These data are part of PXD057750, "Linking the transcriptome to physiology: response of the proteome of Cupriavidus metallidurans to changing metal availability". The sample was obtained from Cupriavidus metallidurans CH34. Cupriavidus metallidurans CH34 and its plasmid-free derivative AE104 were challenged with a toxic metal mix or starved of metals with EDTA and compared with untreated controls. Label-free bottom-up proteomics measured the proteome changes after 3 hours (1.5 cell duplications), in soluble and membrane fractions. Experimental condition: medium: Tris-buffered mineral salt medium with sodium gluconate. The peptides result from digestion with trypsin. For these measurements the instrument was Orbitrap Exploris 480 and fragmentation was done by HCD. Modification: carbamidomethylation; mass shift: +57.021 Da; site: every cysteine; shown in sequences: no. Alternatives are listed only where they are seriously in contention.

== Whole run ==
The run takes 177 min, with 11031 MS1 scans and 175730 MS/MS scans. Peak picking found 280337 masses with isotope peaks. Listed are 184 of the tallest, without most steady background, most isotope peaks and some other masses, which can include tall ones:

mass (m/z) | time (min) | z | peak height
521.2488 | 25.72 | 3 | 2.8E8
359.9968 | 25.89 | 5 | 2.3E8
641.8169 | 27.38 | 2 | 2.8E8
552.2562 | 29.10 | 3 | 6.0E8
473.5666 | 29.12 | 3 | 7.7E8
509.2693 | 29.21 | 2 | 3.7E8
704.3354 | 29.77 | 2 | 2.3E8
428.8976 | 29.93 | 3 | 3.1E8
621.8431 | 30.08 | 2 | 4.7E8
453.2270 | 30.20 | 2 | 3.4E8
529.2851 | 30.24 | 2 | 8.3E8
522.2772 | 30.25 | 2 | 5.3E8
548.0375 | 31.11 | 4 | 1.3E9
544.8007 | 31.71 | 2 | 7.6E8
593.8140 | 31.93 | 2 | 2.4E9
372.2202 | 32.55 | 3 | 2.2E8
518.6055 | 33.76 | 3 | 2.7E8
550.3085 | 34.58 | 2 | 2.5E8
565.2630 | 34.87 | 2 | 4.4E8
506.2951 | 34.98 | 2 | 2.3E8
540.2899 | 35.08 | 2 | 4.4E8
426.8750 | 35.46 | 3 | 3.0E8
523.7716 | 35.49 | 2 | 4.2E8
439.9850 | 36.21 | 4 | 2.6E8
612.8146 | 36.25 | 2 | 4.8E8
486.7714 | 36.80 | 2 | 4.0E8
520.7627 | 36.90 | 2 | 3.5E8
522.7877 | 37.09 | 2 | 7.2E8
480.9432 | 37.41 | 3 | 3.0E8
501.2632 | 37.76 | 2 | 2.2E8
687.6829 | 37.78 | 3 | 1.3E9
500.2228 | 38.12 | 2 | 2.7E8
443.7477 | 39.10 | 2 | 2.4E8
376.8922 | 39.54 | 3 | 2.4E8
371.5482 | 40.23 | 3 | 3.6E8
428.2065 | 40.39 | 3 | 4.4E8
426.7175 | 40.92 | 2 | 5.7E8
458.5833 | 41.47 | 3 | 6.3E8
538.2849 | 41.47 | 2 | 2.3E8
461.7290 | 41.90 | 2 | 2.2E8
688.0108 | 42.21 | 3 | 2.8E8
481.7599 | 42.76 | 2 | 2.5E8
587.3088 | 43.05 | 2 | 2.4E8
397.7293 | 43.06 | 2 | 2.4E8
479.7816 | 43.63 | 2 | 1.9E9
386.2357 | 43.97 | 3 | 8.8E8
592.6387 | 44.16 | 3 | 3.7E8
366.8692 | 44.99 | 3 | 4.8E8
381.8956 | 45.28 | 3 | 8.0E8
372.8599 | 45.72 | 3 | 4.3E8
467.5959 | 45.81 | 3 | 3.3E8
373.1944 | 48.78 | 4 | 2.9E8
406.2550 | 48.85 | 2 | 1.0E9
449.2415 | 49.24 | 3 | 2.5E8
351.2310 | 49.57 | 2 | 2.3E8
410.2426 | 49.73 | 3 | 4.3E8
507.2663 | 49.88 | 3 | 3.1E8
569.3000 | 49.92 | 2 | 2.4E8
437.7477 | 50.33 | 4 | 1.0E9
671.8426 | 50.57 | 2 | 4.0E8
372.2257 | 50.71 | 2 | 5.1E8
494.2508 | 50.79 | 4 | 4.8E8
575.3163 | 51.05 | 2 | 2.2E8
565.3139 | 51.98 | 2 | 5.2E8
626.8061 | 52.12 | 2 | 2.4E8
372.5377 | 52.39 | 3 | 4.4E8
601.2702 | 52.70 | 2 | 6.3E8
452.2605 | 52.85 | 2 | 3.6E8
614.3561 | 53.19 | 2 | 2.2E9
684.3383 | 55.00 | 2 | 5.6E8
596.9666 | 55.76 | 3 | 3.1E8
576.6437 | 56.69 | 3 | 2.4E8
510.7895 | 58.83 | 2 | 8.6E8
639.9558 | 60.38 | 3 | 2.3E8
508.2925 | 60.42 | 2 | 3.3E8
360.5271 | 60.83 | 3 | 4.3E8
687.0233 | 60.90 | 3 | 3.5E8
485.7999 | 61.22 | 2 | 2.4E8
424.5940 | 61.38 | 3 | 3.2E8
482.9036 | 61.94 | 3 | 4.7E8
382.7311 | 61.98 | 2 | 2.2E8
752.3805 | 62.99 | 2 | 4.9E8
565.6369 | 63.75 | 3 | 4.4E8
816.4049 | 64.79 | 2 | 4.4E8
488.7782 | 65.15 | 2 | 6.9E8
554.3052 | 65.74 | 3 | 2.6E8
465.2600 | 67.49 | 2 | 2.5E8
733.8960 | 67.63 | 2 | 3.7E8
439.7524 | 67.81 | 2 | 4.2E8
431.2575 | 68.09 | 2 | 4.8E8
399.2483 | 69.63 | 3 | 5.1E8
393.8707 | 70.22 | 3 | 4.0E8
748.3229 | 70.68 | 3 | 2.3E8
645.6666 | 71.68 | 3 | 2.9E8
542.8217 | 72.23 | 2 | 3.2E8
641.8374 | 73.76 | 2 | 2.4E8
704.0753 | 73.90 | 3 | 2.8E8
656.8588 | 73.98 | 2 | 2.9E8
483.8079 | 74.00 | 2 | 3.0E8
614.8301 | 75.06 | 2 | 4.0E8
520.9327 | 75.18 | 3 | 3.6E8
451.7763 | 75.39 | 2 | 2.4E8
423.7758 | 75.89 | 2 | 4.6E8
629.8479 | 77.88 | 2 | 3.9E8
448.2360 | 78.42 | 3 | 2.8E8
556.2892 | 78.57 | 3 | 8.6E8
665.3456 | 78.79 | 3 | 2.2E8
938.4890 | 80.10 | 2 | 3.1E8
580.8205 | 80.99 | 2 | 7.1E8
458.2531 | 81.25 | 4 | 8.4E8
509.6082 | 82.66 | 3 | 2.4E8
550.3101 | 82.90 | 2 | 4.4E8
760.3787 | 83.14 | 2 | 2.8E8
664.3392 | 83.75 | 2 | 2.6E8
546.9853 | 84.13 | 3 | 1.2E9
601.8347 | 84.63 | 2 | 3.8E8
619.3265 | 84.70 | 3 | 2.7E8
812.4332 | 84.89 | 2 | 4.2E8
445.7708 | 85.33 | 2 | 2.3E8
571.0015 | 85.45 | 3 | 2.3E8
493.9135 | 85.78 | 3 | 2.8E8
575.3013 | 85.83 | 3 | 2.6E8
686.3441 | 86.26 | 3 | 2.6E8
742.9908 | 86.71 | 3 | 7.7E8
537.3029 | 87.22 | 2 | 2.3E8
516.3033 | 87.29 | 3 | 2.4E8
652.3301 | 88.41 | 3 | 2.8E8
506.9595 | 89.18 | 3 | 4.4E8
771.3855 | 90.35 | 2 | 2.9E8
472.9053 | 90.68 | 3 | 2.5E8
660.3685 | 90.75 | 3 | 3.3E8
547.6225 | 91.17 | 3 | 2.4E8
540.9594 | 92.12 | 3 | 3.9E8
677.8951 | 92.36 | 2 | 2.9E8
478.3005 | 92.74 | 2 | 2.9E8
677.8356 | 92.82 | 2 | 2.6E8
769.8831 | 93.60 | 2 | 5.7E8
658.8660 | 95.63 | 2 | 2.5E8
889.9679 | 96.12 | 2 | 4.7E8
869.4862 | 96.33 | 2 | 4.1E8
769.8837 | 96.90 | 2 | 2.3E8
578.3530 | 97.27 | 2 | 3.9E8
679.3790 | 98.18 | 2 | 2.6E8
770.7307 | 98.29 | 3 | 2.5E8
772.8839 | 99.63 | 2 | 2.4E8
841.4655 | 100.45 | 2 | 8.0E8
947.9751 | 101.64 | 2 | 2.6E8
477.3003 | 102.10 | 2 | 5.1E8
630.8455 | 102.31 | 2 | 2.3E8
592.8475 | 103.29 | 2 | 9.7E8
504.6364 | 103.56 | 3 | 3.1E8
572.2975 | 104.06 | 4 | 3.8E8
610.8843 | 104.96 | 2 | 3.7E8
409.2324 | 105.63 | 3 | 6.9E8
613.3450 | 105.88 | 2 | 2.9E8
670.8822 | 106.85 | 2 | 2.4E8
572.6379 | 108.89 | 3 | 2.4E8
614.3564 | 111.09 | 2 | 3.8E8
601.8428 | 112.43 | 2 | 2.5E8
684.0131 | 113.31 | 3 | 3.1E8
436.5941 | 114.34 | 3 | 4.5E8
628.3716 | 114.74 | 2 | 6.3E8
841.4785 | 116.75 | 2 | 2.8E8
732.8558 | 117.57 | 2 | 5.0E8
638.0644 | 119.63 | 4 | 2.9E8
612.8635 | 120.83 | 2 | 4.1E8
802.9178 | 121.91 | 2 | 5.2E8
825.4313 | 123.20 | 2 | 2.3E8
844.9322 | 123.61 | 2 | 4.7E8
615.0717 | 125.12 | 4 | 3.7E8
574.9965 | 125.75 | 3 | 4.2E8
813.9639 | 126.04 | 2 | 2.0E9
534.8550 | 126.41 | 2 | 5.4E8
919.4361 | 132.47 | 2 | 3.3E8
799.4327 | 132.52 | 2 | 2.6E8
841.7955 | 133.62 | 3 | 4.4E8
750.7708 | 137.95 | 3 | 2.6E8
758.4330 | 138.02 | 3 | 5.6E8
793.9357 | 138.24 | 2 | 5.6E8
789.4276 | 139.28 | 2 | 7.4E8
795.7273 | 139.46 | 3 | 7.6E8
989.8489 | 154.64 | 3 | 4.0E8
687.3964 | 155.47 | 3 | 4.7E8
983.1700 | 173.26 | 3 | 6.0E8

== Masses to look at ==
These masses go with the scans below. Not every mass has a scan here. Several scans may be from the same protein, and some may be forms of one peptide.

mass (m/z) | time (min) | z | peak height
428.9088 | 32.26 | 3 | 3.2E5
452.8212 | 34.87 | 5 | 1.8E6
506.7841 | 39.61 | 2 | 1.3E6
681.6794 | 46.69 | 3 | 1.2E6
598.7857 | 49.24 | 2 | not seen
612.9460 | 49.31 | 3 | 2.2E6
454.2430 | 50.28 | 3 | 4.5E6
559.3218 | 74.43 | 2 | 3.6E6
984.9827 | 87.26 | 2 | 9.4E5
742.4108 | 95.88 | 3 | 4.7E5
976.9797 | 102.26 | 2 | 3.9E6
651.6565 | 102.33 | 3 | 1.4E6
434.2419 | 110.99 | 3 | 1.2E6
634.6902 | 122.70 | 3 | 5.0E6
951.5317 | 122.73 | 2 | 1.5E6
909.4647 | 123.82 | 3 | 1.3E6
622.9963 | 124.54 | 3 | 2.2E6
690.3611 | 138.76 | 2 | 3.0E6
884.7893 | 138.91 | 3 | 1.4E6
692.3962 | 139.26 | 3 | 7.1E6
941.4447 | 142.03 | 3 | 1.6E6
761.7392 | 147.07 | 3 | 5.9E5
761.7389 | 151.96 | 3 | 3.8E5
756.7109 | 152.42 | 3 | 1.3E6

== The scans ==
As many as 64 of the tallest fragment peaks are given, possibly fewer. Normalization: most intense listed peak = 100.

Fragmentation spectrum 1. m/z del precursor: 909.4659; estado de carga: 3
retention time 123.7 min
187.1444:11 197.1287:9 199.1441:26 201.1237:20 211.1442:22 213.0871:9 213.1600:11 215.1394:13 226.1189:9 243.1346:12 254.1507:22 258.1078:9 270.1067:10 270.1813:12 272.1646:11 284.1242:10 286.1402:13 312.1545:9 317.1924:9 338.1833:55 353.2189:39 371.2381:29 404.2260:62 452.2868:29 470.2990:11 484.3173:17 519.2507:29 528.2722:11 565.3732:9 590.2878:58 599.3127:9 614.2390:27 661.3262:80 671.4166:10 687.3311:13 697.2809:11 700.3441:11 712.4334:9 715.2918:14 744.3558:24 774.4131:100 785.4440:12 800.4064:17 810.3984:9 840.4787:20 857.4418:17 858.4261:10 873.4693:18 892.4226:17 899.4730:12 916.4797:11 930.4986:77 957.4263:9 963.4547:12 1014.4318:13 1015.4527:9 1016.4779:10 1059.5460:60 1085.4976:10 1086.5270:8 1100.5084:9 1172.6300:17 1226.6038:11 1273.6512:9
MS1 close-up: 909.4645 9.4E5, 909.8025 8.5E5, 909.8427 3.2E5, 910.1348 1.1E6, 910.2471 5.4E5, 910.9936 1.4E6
Annotated peaks: 317.1924 -> y(3) +AAR; 404.2260 -> y(4) +S; 519.2507 -> y(5) +D; 590.2878 -> y(6) +A; 661.3262 -> y(7) +A; 774.4131 -> y(8) +L; 873.4693 -> y(9) +V; 930.4986 -> y(10) +G; 1059.5460 -> y(11) +E; 1172.6300 -> y(12) +L; 199.1441 -> b(2) +VV; 270.1813 -> b(3) +A; 470.2990 -> b(5) +TV; 712.4334 -> b(7) +LE; 840.4787 -> b(8) +Q; 353.2189 -> b(4)-H2O; 452.2868 -> b(5)-H2O; 565.3732 -> b(6)-H2O; 187.1444 -> TL-CO internal; 197.1287 -> TL-H2O internal; 201.1237 -> TV internal; 213.1600 -> VL internal; 215.1394 -> TL internal; 226.1189 -> QP internal; 243.1346 -> LE internal; 258.1078 -> EQ internal; 284.1242 -> PAD internal; 286.1402 -> EGV internal
Hits:
- VVATVLEQPADGSADTLEGVLAADSAAR (0.99)

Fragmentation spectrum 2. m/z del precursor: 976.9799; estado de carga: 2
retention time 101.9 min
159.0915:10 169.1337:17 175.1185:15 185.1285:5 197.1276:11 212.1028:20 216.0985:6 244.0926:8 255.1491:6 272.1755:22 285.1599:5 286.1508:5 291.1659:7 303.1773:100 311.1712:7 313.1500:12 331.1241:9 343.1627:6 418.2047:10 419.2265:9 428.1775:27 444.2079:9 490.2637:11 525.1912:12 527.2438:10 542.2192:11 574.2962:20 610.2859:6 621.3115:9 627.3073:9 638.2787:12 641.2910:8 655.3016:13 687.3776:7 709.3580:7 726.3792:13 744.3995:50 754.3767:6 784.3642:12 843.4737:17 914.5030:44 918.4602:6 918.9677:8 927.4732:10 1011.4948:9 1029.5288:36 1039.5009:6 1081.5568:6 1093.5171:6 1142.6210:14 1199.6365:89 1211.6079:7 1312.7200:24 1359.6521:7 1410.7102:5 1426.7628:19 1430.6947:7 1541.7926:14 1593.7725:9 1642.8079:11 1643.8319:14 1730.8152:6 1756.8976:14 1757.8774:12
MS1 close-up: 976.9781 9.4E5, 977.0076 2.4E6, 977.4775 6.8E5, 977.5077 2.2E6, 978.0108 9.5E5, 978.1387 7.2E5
Annotated peaks: 291.1659 -> y(3) +SGK; 419.2265 -> y(5) +GA; 490.2637 -> y(6) +A; 621.3115 -> y(7) +M; 784.3642 -> y(8) +Y; 1011.4948 -> y(10) +NI; 1211.6079 -> y(12) +SL; 1410.7102 -> y(14) +AQ; 1039.5009 -> b(9)-NH3; 272.1755 -> a(2); 159.0915 -> Imm-W
Hits:
- WIDQAQSLNIYMAGASGK (0.90)
Likely co-fragmented peptide: VPNTDNLGLDAVGLGVDQR, charge 2, m/z 977.01; its peaks: 175.1185 -> y(1); 197.1276 -> b(2); 303.1773 -> y(2); 311.1712 -> b(3); 418.2047 -> y(3); 527.2438 -> b(5); 574.2962 -> y(5); 641.2910 -> b(6); 687.3776 -> y(6); 744.3995 -> y(7); 754.3767 -> b(7); 843.4737 -> y(8); 914.5030 -> y(9); 1029.5288 -> y(10); 1142.6210 -> y(11); 1199.6365 -> y(12); 1312.7200 -> y(13); 1426.7628 -> y(14); 1541.7926 -> y(15); 1756.8976 -> y(17)

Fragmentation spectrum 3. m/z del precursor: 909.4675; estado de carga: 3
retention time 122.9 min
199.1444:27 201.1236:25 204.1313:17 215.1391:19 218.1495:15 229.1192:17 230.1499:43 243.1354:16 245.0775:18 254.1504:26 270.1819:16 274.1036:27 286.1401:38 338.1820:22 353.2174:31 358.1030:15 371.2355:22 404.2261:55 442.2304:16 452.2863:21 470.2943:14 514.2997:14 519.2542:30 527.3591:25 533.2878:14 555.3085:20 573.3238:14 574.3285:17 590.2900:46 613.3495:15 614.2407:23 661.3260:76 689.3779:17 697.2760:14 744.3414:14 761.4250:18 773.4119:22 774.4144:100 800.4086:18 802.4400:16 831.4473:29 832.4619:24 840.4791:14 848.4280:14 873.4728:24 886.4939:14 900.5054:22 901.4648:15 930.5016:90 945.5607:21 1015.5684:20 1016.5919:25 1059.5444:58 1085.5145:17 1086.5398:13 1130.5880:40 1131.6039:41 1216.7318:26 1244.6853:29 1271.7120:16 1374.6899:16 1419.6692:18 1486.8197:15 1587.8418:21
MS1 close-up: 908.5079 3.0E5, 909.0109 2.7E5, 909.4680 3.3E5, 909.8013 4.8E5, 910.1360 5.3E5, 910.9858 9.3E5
Same precursor as scan 1. Recurring here: scan 1's y(4), y(5), y(6), y(7), y(8), y(9), y(10) and y(11).
Annotated peaks: 404.2261 -> y(4); 519.2542 -> y(5) +D; 590.2900 -> y(6) +A; 661.3260 -> y(7) +A; 774.4144 -> y(8) +L; 873.4728 -> y(9) +V; 930.5016 -> y(10) +G; 1059.5444 -> y(11) +E; 199.1444 -> b(2) +VV; 270.1819 -> b(3) +A; 470.2943 -> b(5) +TV; 840.4791 -> b(8) +LEQ; 353.2174 -> b(4)-H2O; 452.2863 -> b(5)-H2O; 274.1036 -> SAD internal; 286.1401 -> EGV internal
Hits:
- VVATVLEQPADGSADTLEGVLAADSAAR (0.90)

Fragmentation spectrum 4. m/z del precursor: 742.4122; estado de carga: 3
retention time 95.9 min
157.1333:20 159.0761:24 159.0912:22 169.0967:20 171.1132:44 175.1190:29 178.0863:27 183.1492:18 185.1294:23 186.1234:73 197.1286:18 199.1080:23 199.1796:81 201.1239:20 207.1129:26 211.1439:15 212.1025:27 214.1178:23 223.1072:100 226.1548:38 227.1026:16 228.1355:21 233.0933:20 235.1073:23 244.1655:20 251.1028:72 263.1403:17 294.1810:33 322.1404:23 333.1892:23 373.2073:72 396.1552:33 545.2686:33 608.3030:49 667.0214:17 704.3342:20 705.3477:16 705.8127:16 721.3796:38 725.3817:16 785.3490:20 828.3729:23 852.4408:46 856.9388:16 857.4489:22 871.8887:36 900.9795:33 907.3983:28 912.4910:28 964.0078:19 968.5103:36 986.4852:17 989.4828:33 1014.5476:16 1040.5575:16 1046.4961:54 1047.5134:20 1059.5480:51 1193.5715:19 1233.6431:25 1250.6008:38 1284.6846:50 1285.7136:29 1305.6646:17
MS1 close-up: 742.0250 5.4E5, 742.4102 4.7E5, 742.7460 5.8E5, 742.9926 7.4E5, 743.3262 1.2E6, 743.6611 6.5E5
Annotated peaks: no ion series assigned
Hits: unassigned

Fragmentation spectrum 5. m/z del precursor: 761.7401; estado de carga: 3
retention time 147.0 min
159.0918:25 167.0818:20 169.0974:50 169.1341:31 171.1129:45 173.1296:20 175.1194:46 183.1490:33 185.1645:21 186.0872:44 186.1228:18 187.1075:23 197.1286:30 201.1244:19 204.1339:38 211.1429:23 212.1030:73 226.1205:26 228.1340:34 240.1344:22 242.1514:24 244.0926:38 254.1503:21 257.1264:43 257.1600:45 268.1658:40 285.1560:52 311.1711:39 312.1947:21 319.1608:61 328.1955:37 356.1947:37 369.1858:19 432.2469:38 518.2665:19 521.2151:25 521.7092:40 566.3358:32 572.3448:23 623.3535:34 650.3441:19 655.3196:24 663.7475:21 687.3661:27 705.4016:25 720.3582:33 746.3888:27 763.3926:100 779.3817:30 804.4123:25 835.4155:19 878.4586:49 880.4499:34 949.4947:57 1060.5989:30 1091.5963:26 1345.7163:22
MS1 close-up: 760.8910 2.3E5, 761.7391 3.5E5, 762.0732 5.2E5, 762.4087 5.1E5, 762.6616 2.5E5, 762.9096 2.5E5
Annotated peaks: 204.1339 -> y(2) +GK; 319.1608 -> y(3) +N[Deamidated]; 432.2469 -> y(4) +L; 650.3441 -> y(6) +AF; 779.3817 -> y(7) +E; 878.4586 -> y(8) +V; 949.4947 -> y(9) +A; 880.4499 -> y(17) 2+; 186.0872 -> b(3) +AGG; 285.1560 -> b(4) +V; 356.1947 -> b(5) +A; 623.3535 -> b(8) +PAV; 186.1228 -> y(2)-H2O; 187.1075 -> y(2)-NH3; 257.1600 -> a(4); 328.1955 -> a(5); 228.1340 -> GVA internal; 240.1344 -> APA internal; 257.1264 -> NAA internal; 268.1658 -> VAP internal
Hits:
- AGGVAPAVLNAANEVAVEAFLN[Deamidated]GK (0.99)

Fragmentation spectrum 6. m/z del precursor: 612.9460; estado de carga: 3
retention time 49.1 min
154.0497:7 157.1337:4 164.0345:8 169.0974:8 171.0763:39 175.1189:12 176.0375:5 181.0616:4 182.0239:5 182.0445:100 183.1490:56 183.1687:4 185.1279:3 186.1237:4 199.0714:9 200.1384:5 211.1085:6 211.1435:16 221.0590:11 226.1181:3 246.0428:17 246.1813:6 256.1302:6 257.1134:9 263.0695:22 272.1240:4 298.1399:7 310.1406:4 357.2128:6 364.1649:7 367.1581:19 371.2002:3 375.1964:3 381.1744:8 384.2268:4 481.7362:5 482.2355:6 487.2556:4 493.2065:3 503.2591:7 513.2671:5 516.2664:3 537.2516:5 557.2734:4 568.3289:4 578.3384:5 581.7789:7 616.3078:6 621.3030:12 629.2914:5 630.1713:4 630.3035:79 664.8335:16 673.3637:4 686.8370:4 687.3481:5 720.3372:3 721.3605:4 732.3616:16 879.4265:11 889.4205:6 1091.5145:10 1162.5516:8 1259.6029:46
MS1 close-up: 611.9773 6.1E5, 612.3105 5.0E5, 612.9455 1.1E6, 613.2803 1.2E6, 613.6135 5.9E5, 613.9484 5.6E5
Annotated peaks: no ion series assigned
Hits: unidentified

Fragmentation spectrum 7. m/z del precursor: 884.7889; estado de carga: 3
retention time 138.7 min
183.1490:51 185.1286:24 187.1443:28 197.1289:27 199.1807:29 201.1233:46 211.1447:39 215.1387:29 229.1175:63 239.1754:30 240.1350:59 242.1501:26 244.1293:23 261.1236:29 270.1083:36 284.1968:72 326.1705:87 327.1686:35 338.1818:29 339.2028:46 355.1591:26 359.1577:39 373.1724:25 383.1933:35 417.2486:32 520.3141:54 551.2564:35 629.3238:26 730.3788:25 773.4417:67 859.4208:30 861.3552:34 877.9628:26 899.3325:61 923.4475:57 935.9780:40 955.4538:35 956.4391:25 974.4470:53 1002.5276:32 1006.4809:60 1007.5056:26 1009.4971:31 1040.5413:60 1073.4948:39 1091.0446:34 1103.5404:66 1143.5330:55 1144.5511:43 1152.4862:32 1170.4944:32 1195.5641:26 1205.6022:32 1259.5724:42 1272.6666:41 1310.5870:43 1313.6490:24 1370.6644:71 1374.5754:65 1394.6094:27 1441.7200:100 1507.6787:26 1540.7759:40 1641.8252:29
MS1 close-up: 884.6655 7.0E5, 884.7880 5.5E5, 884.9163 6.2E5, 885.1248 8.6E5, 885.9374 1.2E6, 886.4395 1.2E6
Annotated peaks: 417.2486 -> y(3) +LER; 629.3238 -> y(5) +PD; 730.3788 -> y(6) +T; 859.4208 -> y(7) +E; 1006.4809 -> y(8) +F; 1143.5330 -> y(9) +H; 1313.6490 -> y(11) +GL; 1370.6644 -> y(12) +G; 1441.7200 -> y(13) +A; 1540.7759 -> y(14) +V; 1641.8252 -> y(15) +T; 877.9628 -> y(16) 2+ +L; 1040.5413 -> y(19) 2+ +PLD; 1091.0446 -> y(20) 2+ +T; 229.1175 -> b(2) +ID; 373.1724 -> b(4) +SG; 355.1591 -> b(4)-H2O; 201.1233 -> a(2); 244.1293 -> SGV internal; 326.1705 -> PLD internal; 359.1577 -> DSGV internal
Hits:
- IDSGVTPLDLTVAGGLHFETPDLER (0.99)

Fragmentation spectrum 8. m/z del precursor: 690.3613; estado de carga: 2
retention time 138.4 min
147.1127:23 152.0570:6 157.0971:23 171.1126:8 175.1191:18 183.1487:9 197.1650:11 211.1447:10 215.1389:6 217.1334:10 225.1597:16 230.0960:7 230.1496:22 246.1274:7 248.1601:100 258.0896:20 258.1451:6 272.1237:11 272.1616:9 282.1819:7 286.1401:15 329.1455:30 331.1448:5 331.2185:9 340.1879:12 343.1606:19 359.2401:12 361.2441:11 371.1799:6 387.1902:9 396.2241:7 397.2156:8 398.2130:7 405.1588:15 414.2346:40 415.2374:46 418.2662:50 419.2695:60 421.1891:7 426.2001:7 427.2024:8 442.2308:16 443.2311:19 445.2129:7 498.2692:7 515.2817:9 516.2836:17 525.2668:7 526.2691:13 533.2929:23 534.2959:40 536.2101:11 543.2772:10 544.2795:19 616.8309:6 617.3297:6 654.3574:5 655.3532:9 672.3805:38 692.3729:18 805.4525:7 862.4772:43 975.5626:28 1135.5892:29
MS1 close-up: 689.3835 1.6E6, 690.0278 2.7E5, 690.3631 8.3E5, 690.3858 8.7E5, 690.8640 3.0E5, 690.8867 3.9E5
Annotated peaks: 175.1191 -> y(1) +R; 359.2401 -> y(3) +AL; 692.3729 -> y(6) +AFD; 805.4525 -> y(7) +L; 862.4772 -> y(8) +G; 975.5626 -> y(9) +L; 1135.5892 -> y(10) +C; 616.8309 -> y(11) 2+ +P; 405.1588 -> b(3) +FPC; 217.1334 -> a(2); 617.3297 -> y(11) 2+ M+1
Hits:
- FPCLGLAFDALR (0.99)

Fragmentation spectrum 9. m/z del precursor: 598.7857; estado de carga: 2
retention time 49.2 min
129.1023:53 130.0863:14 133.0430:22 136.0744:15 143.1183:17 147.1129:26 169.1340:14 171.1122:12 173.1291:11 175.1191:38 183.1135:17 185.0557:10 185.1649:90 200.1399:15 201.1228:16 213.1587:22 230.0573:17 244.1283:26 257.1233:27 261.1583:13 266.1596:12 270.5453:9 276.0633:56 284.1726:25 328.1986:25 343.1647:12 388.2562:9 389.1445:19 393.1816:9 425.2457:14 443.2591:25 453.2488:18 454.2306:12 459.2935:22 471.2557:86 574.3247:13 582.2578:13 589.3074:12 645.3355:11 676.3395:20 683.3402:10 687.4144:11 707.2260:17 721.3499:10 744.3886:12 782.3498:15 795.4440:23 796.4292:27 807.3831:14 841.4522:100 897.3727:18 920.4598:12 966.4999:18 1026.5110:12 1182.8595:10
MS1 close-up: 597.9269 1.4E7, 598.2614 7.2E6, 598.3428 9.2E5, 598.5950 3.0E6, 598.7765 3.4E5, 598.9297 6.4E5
Annotated peaks: 147.1129 -> y(1) +K; 261.1583 -> y(2) +N; 782.3498 -> y(7); 897.3727 -> y(8) +D; 201.1228 -> b(2) +IS; 129.1023 -> y(1)-H2O; 130.0863 -> y(1)-NH3; 244.1283 -> y(2)-NH3; 183.1135 -> b(2)-H2O; 173.1291 -> a(2)
Hits:
- ISVDSATMMNK (0.90)

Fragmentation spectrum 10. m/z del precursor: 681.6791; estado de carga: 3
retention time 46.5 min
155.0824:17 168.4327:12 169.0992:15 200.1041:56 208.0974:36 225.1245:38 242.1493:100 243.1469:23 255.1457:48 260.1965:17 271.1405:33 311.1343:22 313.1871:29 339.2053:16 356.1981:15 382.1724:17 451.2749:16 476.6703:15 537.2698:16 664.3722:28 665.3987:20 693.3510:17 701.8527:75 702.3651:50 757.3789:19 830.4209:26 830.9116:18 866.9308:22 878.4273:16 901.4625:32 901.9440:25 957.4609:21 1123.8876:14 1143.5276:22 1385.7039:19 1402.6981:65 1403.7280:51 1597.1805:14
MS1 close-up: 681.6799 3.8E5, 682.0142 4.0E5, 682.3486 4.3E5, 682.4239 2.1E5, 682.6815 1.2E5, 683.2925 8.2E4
Annotated peaks: no ion series assigned
Hits: unknown

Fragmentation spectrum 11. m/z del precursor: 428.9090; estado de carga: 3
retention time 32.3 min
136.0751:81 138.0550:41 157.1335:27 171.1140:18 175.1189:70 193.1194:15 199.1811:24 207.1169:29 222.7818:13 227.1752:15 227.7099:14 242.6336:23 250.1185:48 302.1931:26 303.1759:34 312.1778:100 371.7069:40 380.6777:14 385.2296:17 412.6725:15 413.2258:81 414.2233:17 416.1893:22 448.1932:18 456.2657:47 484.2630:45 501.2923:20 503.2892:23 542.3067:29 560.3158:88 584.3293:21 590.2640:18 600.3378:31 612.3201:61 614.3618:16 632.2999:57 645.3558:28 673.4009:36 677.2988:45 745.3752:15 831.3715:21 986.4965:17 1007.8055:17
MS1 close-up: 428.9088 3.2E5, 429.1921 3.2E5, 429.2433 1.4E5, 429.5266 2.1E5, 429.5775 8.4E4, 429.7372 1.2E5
Annotated peaks: 175.1189 -> y(1) +R; 303.1759 -> y(3) +AG; 503.2892 -> y(5) +SL; 560.3158 -> y(6) +G; 673.4009 -> y(7) +L; 413.2258 -> b(4); 207.1169 -> b(4) 2+; 484.2630 -> b(5) +A; 242.6336 -> b(5) 2+; 612.3201 -> b(6) +Q; 542.3067 -> y(6)-H2O; 385.2296 -> a(4); 456.2657 -> a(5); 584.3293 -> a(6)
Hits:
- RGAQAQLGSLAGR (0.99)

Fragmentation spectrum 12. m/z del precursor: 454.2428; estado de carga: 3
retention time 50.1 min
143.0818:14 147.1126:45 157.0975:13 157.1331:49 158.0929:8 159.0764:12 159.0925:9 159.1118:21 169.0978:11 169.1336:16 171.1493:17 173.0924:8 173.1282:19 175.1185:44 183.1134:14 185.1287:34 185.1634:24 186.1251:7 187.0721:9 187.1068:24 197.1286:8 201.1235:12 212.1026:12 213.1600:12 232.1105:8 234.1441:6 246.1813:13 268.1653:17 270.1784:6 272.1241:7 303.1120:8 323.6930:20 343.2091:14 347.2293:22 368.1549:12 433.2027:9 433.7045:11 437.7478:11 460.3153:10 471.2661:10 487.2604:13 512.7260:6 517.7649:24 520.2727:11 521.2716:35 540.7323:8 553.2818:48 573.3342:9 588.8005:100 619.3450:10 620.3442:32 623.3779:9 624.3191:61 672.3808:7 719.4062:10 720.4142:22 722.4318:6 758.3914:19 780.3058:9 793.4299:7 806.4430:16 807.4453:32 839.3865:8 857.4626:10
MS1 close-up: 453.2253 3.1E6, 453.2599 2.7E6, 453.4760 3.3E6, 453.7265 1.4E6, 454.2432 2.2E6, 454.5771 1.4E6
Annotated peaks: 175.1185 -> y(1) +R; 343.2091 -> y(3) +PA; 323.6930 -> y(5) 2+ +FR; 437.7478 -> y(7) 2+ +VE; 517.7649 -> y(8) 2+ +C; 553.2818 -> y(9) 2+ +A; 588.8005 -> y(10) 2+ +A; 624.3191 -> y(11) 2+ +A; 185.1287 -> b(2) +LA; 158.0929 -> y(1)-NH3; 758.3914 -> y(6)-NH3; 857.4626 -> y(7)-NH3; 157.1331 -> a(2); 303.1120 -> AAC internal
Hits:
- LAAACVEFRPAR (0.99)

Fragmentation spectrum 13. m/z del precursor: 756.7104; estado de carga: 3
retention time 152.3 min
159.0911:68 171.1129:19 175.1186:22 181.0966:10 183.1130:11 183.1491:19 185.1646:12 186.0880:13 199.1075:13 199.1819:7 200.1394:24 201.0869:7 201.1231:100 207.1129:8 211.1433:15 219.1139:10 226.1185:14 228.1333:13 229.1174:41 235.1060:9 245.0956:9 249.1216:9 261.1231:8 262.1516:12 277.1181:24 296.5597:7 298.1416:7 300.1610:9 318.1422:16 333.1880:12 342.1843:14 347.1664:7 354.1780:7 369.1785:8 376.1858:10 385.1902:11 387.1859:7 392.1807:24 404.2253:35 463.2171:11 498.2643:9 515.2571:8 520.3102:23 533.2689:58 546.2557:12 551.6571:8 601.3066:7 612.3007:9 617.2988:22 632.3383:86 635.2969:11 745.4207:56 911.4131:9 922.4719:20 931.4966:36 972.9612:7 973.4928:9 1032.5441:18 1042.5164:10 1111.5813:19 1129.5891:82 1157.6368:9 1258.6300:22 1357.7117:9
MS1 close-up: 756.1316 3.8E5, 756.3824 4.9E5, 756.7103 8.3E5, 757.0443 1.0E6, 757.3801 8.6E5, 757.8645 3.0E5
Annotated peaks: 175.1186 -> y(1) +R; 262.1516 -> y(2) +S; 333.1880 -> y(3) +A; 404.2253 -> y(4) +A; 533.2689 -> y(5) +E; 632.3383 -> y(6) +V; 745.4207 -> y(7) +L; 931.4966 -> y(8) +W; 1032.5441 -> y(9) +T; 1129.5891 -> y(10) +P; 1258.6300 -> y(11) +E; 1357.7117 -> y(12) +V; 229.1174 -> b(2) +DI; 392.1807 -> b(3) +Y; 463.2171 -> b(4) +A; 635.2969 -> b(6) +TA; 911.4131 -> b(8) +FE; 515.2571 -> y(5)-H2O; 1111.5813 -> y(10)-H2O; 546.2557 -> b(5)-H2O; 617.2988 -> b(6)-H2O; 201.1231 -> a(2); 171.1129 -> PT-CO internal; 181.0966 -> PT-H2O internal; 199.1075 -> PT internal; 201.0869 -> EA internal; 207.1129 -> YA-CO internal; 219.1139 -> AF internal; 235.1060 -> YA internal; 249.1216 -> FE-CO internal; 277.1181 -> FE internal; 376.1858 -> FEV internal; 159.0911 -> Imm-W
Hits:
- DIYATAFEVEPTWLVEAASR (0.99)

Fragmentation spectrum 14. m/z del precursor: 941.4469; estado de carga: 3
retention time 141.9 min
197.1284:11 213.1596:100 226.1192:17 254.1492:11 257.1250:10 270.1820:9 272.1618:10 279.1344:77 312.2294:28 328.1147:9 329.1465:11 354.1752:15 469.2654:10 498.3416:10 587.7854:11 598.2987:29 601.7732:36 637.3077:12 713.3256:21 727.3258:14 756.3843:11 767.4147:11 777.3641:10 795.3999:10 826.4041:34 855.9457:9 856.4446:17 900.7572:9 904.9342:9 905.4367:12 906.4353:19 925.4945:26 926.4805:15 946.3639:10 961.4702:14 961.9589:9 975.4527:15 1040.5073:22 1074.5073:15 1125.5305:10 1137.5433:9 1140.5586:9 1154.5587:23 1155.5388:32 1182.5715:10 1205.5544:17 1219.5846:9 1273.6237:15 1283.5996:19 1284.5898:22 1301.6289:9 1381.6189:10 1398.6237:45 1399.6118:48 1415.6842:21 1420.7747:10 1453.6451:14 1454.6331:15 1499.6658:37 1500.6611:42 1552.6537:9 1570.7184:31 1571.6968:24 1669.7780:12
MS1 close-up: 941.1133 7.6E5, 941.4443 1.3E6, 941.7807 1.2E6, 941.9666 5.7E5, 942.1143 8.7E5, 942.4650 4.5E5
Annotated peaks: no ion series assigned
Hits: unassigned

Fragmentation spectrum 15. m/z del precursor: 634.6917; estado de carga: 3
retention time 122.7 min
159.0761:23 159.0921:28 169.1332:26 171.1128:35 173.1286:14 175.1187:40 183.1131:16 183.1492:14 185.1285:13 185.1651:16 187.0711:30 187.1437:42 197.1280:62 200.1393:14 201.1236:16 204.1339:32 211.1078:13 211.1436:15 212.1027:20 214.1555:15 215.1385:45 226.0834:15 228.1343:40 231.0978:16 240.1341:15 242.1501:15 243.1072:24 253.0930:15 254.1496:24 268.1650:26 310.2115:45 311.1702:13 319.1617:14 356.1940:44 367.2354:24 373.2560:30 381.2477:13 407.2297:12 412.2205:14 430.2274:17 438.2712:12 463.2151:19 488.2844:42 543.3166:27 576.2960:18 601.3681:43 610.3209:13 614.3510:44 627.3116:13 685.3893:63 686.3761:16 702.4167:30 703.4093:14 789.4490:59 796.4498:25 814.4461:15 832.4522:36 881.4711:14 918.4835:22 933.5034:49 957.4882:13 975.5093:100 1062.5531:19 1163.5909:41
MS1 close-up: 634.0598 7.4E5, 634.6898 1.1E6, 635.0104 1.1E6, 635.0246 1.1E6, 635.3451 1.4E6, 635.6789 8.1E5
Annotated peaks: 175.1187 -> y(1) +R; 373.2560 -> y(3) +VV; 488.2844 -> y(4) +D; 601.3681 -> y(5) +L; 702.4167 -> y(6) +T; 789.4490 -> y(7) +S; 918.4835 -> y(8) +E; 975.5093 -> y(9) +G; 215.1385 -> b(2) +IT; 685.3893 -> y(6)-NH3; 957.4882 -> y(9)-H2O; 197.1280 -> b(2)-H2O; 310.2115 -> b(3)-H2O; 796.4498 -> b(9)-H2O; 187.1437 -> a(2); 242.1501 -> LGA internal
Hits:
- ITILGATGSIGESTLDVVR (0.99)

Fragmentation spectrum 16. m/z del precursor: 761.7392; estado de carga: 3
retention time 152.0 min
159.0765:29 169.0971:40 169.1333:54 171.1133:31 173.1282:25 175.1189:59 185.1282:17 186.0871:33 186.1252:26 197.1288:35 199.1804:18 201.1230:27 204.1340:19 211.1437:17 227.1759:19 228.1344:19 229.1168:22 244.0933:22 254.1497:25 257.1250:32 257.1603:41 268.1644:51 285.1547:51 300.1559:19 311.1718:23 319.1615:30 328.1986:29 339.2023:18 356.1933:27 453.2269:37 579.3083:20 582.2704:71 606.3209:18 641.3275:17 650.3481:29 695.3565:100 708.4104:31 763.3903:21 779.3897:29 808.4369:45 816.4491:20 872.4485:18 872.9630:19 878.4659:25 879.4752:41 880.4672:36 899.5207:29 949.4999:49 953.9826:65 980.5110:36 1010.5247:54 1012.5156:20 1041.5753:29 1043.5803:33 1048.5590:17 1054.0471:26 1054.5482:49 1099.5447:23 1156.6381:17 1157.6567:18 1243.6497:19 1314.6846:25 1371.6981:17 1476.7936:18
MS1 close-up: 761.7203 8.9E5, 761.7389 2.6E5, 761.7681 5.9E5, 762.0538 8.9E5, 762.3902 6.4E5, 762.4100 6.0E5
Same precursor as scan 5, but 5 min later. Recurring here: scan 5's b(5), y(2), y(3), y(6), y(7), y(8), y(9) and y(17) 2+.
Annotated peaks: 204.1340 -> y(2) +GK; 319.1615 -> y(3) +N[Deamidated]; 579.3083 -> y(5) +FL; 650.3481 -> y(6) +A; 779.3897 -> y(7) +E; 878.4659 -> y(8) +V; 949.4999 -> y(9) +A; 1048.5590 -> y(10) +V; 880.4672 -> y(17) 2+; 186.0871 -> b(3) +AGG; 285.1547 -> b(4) +V; 356.1933 -> b(5) +A; 186.1252 -> y(2)-H2O; 257.1603 -> a(4); 328.1986 -> a(5)
Hits:
- AGGVAPAVLNAANEVAVEAFLN[Deamidated]GK (0.99)

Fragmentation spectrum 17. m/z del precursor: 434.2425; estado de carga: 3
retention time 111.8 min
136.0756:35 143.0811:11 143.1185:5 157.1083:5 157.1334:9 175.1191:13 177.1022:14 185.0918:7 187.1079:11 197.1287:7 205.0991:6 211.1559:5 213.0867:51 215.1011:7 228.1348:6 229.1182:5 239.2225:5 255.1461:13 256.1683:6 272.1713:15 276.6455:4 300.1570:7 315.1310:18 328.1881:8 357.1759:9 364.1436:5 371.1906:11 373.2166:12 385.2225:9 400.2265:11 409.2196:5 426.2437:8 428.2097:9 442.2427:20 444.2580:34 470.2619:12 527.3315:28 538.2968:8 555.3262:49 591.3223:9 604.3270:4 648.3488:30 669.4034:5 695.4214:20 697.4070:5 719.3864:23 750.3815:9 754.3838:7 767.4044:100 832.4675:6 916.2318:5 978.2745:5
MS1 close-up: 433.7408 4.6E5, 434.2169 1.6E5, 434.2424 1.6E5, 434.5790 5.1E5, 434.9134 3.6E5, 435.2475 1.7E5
Annotated peaks: 175.1191 -> y(1) +R; 604.3270 -> y(5); 229.1182 -> b(2) +ID; 442.2427 -> b(4) +GR; 697.4070 -> b(7) +VGV; 157.1083 -> y(1)-H2O; 400.2265 -> y(4)-H2O; 669.4034 -> a(7)
Hits:
- IDGRVGVWVGSR (0.40)

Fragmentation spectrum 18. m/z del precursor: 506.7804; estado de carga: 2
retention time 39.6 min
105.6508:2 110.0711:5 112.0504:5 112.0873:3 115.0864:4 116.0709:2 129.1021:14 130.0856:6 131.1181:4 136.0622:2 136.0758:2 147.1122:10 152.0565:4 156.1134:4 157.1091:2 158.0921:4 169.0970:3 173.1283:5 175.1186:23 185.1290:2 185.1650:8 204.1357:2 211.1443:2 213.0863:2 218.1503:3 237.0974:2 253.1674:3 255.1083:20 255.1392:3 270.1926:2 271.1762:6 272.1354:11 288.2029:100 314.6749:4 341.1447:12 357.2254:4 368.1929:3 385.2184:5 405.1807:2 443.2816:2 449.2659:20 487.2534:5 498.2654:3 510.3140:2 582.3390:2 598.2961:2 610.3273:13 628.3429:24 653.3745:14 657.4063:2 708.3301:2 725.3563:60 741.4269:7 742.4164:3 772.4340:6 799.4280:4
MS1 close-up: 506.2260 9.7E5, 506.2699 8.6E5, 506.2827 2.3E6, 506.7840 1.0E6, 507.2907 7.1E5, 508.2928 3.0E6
Annotated peaks: 175.1186 -> y(1) +R; 288.2029 -> y(2) +L; 628.3429 -> y(5) +PQD; 314.6749 -> y(5) 2+; 741.4269 -> y(6) +I; 449.2659 -> y(7) 2+ +R; 272.1354 -> b(2) +DR; 385.2184 -> b(3) +I; 610.3273 -> b(5) +PQ; 725.3563 -> b(6) +D; 157.1091 -> y(1)-H2O; 158.0921 -> y(1)-NH3; 270.1926 -> y(2)-H2O; 271.1762 -> y(2)-NH3; 255.1083 -> b(2)-NH3; 368.1929 -> b(3)-NH3; 708.3301 -> b(6)-NH3; 357.2254 -> a(3); 582.3390 -> a(5); 498.2654 -> parent-NH3 2+; 211.1443 -> IP internal; 341.1447 -> PQD internal; 112.0873 -> Imm-R-NH3
Hits:
- DRIPQDLR (0.99)

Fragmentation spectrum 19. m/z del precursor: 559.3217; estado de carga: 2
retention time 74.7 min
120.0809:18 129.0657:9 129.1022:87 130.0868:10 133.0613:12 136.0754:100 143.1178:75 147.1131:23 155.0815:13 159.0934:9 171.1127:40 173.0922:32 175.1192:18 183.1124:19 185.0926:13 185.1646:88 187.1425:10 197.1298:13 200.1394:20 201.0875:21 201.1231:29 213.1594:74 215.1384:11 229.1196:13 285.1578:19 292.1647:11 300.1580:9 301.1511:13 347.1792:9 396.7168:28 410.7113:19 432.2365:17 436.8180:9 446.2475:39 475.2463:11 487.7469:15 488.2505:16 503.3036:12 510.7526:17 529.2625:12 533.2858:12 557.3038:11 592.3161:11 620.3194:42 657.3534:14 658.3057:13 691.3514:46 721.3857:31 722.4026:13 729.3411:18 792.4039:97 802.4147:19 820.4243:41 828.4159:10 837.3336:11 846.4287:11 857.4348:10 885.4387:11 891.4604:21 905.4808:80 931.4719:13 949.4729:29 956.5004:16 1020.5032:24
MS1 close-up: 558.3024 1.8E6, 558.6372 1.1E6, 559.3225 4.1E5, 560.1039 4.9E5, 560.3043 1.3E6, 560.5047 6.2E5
Annotated peaks: 175.1192 -> y(1) +R; 533.2858 -> y(5); 620.3194 -> y(6) +S; 691.3514 -> y(7) +A; 792.4039 -> y(8) +T; 905.4808 -> y(9) +L; 213.1594 -> b(2) +VL; 185.1646 -> a(2); 120.0809 -> Imm-F
Hits:
- VLLTASGGPFR (0.99)

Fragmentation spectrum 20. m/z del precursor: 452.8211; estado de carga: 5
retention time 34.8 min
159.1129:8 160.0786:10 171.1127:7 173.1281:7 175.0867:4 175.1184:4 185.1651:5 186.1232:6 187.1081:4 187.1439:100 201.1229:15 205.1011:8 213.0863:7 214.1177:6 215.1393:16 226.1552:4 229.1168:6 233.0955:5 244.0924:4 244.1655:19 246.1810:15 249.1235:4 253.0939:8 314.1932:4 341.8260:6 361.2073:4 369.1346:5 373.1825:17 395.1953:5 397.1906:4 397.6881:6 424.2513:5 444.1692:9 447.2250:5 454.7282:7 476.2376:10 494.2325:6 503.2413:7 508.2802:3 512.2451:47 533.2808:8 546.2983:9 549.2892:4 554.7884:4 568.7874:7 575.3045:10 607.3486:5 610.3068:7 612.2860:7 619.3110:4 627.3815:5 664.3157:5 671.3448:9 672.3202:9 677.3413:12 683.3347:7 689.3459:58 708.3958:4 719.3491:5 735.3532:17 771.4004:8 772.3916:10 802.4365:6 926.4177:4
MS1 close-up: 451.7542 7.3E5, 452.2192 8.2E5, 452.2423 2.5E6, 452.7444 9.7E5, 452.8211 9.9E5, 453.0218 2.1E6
Annotated peaks: 244.1655 -> y(2) +PK; 612.2860 -> y(5) +CAH; 683.3347 -> y(6) +A; 926.4177 -> y(8) +DQ; 341.8260 -> y(9) 3+ +P; 373.1825 -> b(3) +TRD; 771.4004 -> b(7); 454.7282 -> b(8) 2+ +H; 512.2451 -> b(9) 2+ +D; 568.7874 -> b(10) 2+ +I; 619.3110 -> b(11) 2+ +T; 226.1552 -> y(2)-H2O; 397.6881 -> y(7)-NH3 2+; 503.2413 -> b(9)-H2O 2+; 610.3068 -> b(11)-H2O 2+; 369.1346 -> CAH internal
Hits:
- TRDPSTLHDITPDQACAHPK (0.99)
Likely co-fragmented peptide: TLNVDDVK, charge 2, m/z 452.24; its peaks: 215.1393 -> b(2); 246.1810 -> y(2); 361.2073 -> y(3); 476.2376 -> y(4); 575.3045 -> y(5); 689.3459 -> y(6)

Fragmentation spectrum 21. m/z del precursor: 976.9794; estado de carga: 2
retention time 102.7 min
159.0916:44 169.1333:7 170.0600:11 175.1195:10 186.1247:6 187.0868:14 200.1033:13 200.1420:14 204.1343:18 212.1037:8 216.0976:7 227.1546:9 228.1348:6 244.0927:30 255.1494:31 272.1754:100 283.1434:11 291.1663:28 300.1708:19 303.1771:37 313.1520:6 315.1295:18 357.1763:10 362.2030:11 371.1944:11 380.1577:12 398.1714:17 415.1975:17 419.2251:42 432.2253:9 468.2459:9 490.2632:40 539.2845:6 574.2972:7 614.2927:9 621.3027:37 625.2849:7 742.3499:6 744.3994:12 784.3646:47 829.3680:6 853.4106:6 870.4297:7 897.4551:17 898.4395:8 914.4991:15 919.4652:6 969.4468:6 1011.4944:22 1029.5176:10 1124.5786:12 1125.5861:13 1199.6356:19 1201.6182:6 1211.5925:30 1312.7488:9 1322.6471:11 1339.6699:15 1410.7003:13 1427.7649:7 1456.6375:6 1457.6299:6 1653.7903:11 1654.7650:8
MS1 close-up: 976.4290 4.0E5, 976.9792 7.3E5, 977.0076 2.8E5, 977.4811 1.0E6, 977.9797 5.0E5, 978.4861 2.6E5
The same precursor as scan 2. Shared peaks include that scan's y(3), y(5), y(6), y(7), y(8), y(10) and y(14).
Annotated peaks: 204.1343 -> y(2) +GK; 291.1663 -> y(3) +S; 362.2030 -> y(4) +A; 419.2251 -> y(5) +G; 490.2632 -> y(6) +A; 621.3027 -> y(7) +M; 784.3646 -> y(8) +Y; 897.4551 -> y(9) +I; 1011.4944 -> y(10) +N; 1124.5786 -> y(11) +L; 1339.6699 -> y(13) +QS; 1410.7003 -> y(14) +A; 1653.7903 -> y(16) +DQ; 300.1708 -> b(2) +WI; 415.1975 -> b(3) +D; 614.2927 -> b(5) +QA; 742.3499 -> b(6) +Q; 186.1247 -> y(2)-H2O; 1322.6471 -> y(13)-NH3; 272.1754 -> a(2); 200.1033 -> QA internal; 216.0976 -> QS internal; 228.1348 -> LN internal; 244.0927 -> DQ internal; 315.1295 -> DQA internal; 357.1763 -> IDQ internal; 159.0916 -> Imm-W; 1125.5861 -> y(11) M+1
Hits:
- WIDQAQSLNIYMAGASGK (0.99)
Likely co-fragmented peptide: VPNTDNLGLDAVGLGVDQR, charge 2, m/z 977.01; its peaks: 175.1195 -> y(1); 303.1771 -> y(2); 574.2972 -> y(5); 744.3994 -> y(7); 914.4991 -> y(9); 1199.6356 -> y(12)

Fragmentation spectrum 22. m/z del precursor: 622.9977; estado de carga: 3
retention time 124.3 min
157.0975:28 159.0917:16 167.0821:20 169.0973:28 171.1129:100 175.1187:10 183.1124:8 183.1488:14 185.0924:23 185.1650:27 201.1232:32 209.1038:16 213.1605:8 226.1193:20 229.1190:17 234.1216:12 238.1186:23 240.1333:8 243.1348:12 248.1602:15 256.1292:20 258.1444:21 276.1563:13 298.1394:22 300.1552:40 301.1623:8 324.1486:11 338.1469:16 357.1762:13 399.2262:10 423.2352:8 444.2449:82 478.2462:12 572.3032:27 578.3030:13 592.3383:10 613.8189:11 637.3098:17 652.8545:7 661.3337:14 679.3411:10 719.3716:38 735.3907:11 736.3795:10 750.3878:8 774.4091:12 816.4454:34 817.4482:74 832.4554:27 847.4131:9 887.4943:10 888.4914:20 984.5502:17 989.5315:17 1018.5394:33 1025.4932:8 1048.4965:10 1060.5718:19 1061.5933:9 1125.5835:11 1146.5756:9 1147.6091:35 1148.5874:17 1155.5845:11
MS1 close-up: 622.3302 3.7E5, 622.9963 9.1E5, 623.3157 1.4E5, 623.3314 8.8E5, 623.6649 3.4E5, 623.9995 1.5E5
Annotated peaks: 276.1563 -> y(2) +EK; 444.2449 -> y(4) +PA; 258.1444 -> y(5) 2+ +A; 572.3032 -> y(6) +G; 719.3716 -> y(7) +F; 832.4554 -> y(8) +L; 1018.5394 -> y(9) +W; 1155.5845 -> y(10) +H; 578.3030 -> y(10) 2+; 613.8189 -> y(11) 2+ +A; 171.1129 -> b(2) +GL; 300.1552 -> b(3) +E; 399.2262 -> b(4) +V; 226.1193 -> GAP internal; 240.1333 -> APA internal; 298.1394 -> PAE internal; 338.1469 -> EAH internal; 159.0917 -> Imm-W
Hits:
- GLEVIEAHWLFGAPAEK (0.99)

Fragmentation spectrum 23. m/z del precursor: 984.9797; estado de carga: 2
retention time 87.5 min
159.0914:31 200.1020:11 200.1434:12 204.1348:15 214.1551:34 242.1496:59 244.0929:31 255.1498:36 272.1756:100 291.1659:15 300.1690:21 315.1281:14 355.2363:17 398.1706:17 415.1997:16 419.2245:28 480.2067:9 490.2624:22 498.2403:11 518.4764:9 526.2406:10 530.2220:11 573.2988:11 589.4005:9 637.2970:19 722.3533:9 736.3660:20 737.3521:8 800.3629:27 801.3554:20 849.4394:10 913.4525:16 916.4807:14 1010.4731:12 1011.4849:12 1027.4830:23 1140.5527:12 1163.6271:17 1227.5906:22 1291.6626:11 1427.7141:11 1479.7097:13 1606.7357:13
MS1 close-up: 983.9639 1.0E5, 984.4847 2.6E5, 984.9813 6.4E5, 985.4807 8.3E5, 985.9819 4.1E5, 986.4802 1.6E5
Compared with scan 2, this peptide measures about 16.00 Da heavier. The peaks in common include scan 2's y(3), y(5) and y(6). Moved by the same mass: scan 2's y(7) to 637.2970, y(8) to 800.3629, y(10) to 1027.4830, y(12) to 1227.5906.
Annotated peaks: 204.1348 -> y(2) +GK; 291.1659 -> y(3) +S; 419.2245 -> y(5) +GA; 490.2624 -> y(6) +A; 637.2970 -> y(7) +M[Oxidation]; 800.3629 -> y(8) +Y; 913.4525 -> y(9) +I; 1027.4830 -> y(10) +N; 1140.5527 -> y(11) +L; 1227.5906 -> y(12) +S; 300.1690 -> b(2) +WI; 415.1997 -> b(3) +D; 1479.7097 -> b(12); 573.2988 -> y(7)-CH4SO; 736.3660 -> y(8)-CH4SO; 1010.4731 -> y(10)-NH3; 1291.6626 -> y(13)-CH4SO; 272.1756 -> a(2); 200.1020 -> QA internal; 244.0929 -> DQ internal; 315.1281 -> DQA internal; 159.0914 -> Imm-W; 1011.4849 -> y(10)-NH3 M+1
Hits:
- WIDQAQSLNIYM[Oxidation]AGASGK (0.99)

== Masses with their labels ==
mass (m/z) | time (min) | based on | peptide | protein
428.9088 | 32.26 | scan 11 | RGAQAQLGSLAGR | dxr
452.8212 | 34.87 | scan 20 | TRDPSTLHDITPDQACAHPK | dxr
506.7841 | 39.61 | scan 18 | DRIPQDLR | nrdA
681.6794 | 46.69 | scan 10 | unknown | -
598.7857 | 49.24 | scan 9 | ISVDSATMMNK | dxr
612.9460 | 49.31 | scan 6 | unknown | -
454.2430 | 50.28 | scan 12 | LAAACVEFRPAR | dxr
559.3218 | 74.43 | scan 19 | VLLTASGGPFR | dxr
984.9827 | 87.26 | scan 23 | WIDQAQSLNIYM[Oxidation]AGASGK | nrdA
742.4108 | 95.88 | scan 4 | unknown | -
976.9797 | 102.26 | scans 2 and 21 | WIDQAQSLNIYMAGASGK | nrdA
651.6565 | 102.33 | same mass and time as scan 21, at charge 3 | WIDQAQSLNIYMAGASGK | nrdA
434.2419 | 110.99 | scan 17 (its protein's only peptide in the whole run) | IDGRVGVWVGSR (only a guess) | Right handed beta helix domain-containing protein (Q1LB92), if the peptide is right (rests on one peptide)
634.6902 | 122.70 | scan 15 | ITILGATGSIGESTLDVVR | dxr
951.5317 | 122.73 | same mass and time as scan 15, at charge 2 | ITILGATGSIGESTLDVVR | dxr
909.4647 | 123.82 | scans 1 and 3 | VVATVLEQPADGSADTLEGVLAADSAAR | dxr
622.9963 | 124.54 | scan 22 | GLEVIEAHWLFGAPAEK | dxr
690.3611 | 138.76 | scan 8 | FPCLGLAFDALR | dxr
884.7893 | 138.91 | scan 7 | IDSGVTPLDLTVAGGLHFETPDLER | dxr
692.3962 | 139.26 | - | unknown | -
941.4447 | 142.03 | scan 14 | unknown | -
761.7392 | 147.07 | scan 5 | AGGVAPAVLNAANEVAVEAFLN[Deamidated]GK | dxr
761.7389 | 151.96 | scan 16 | AGGVAPAVLNAANEVAVEAFLN[Deamidated]GK | dxr
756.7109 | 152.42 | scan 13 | DIYATAFEVEPTWLVEAASR | nrdA

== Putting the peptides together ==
- Scans 1, 3, 5, 7, 8, 9, 11, 12, 15, 16, 19, 20 and 22: 11 peptides of 1-deoxy-D-xylulose 5-phosphate reductoisomerase (dxr, Q1LNF2). These scans cover residues 4-22, 42-53, 174-204, 211-238, 283-343 and 352-392 of its 392 residues.
- Scans 2, 13, 18, 21 and 23: 3 peptides of Ribonucleoside-diphosphate reductase (nrdA, Q1LIR6). These scans cover residues 846-873 and 877-894 of its 979 residues.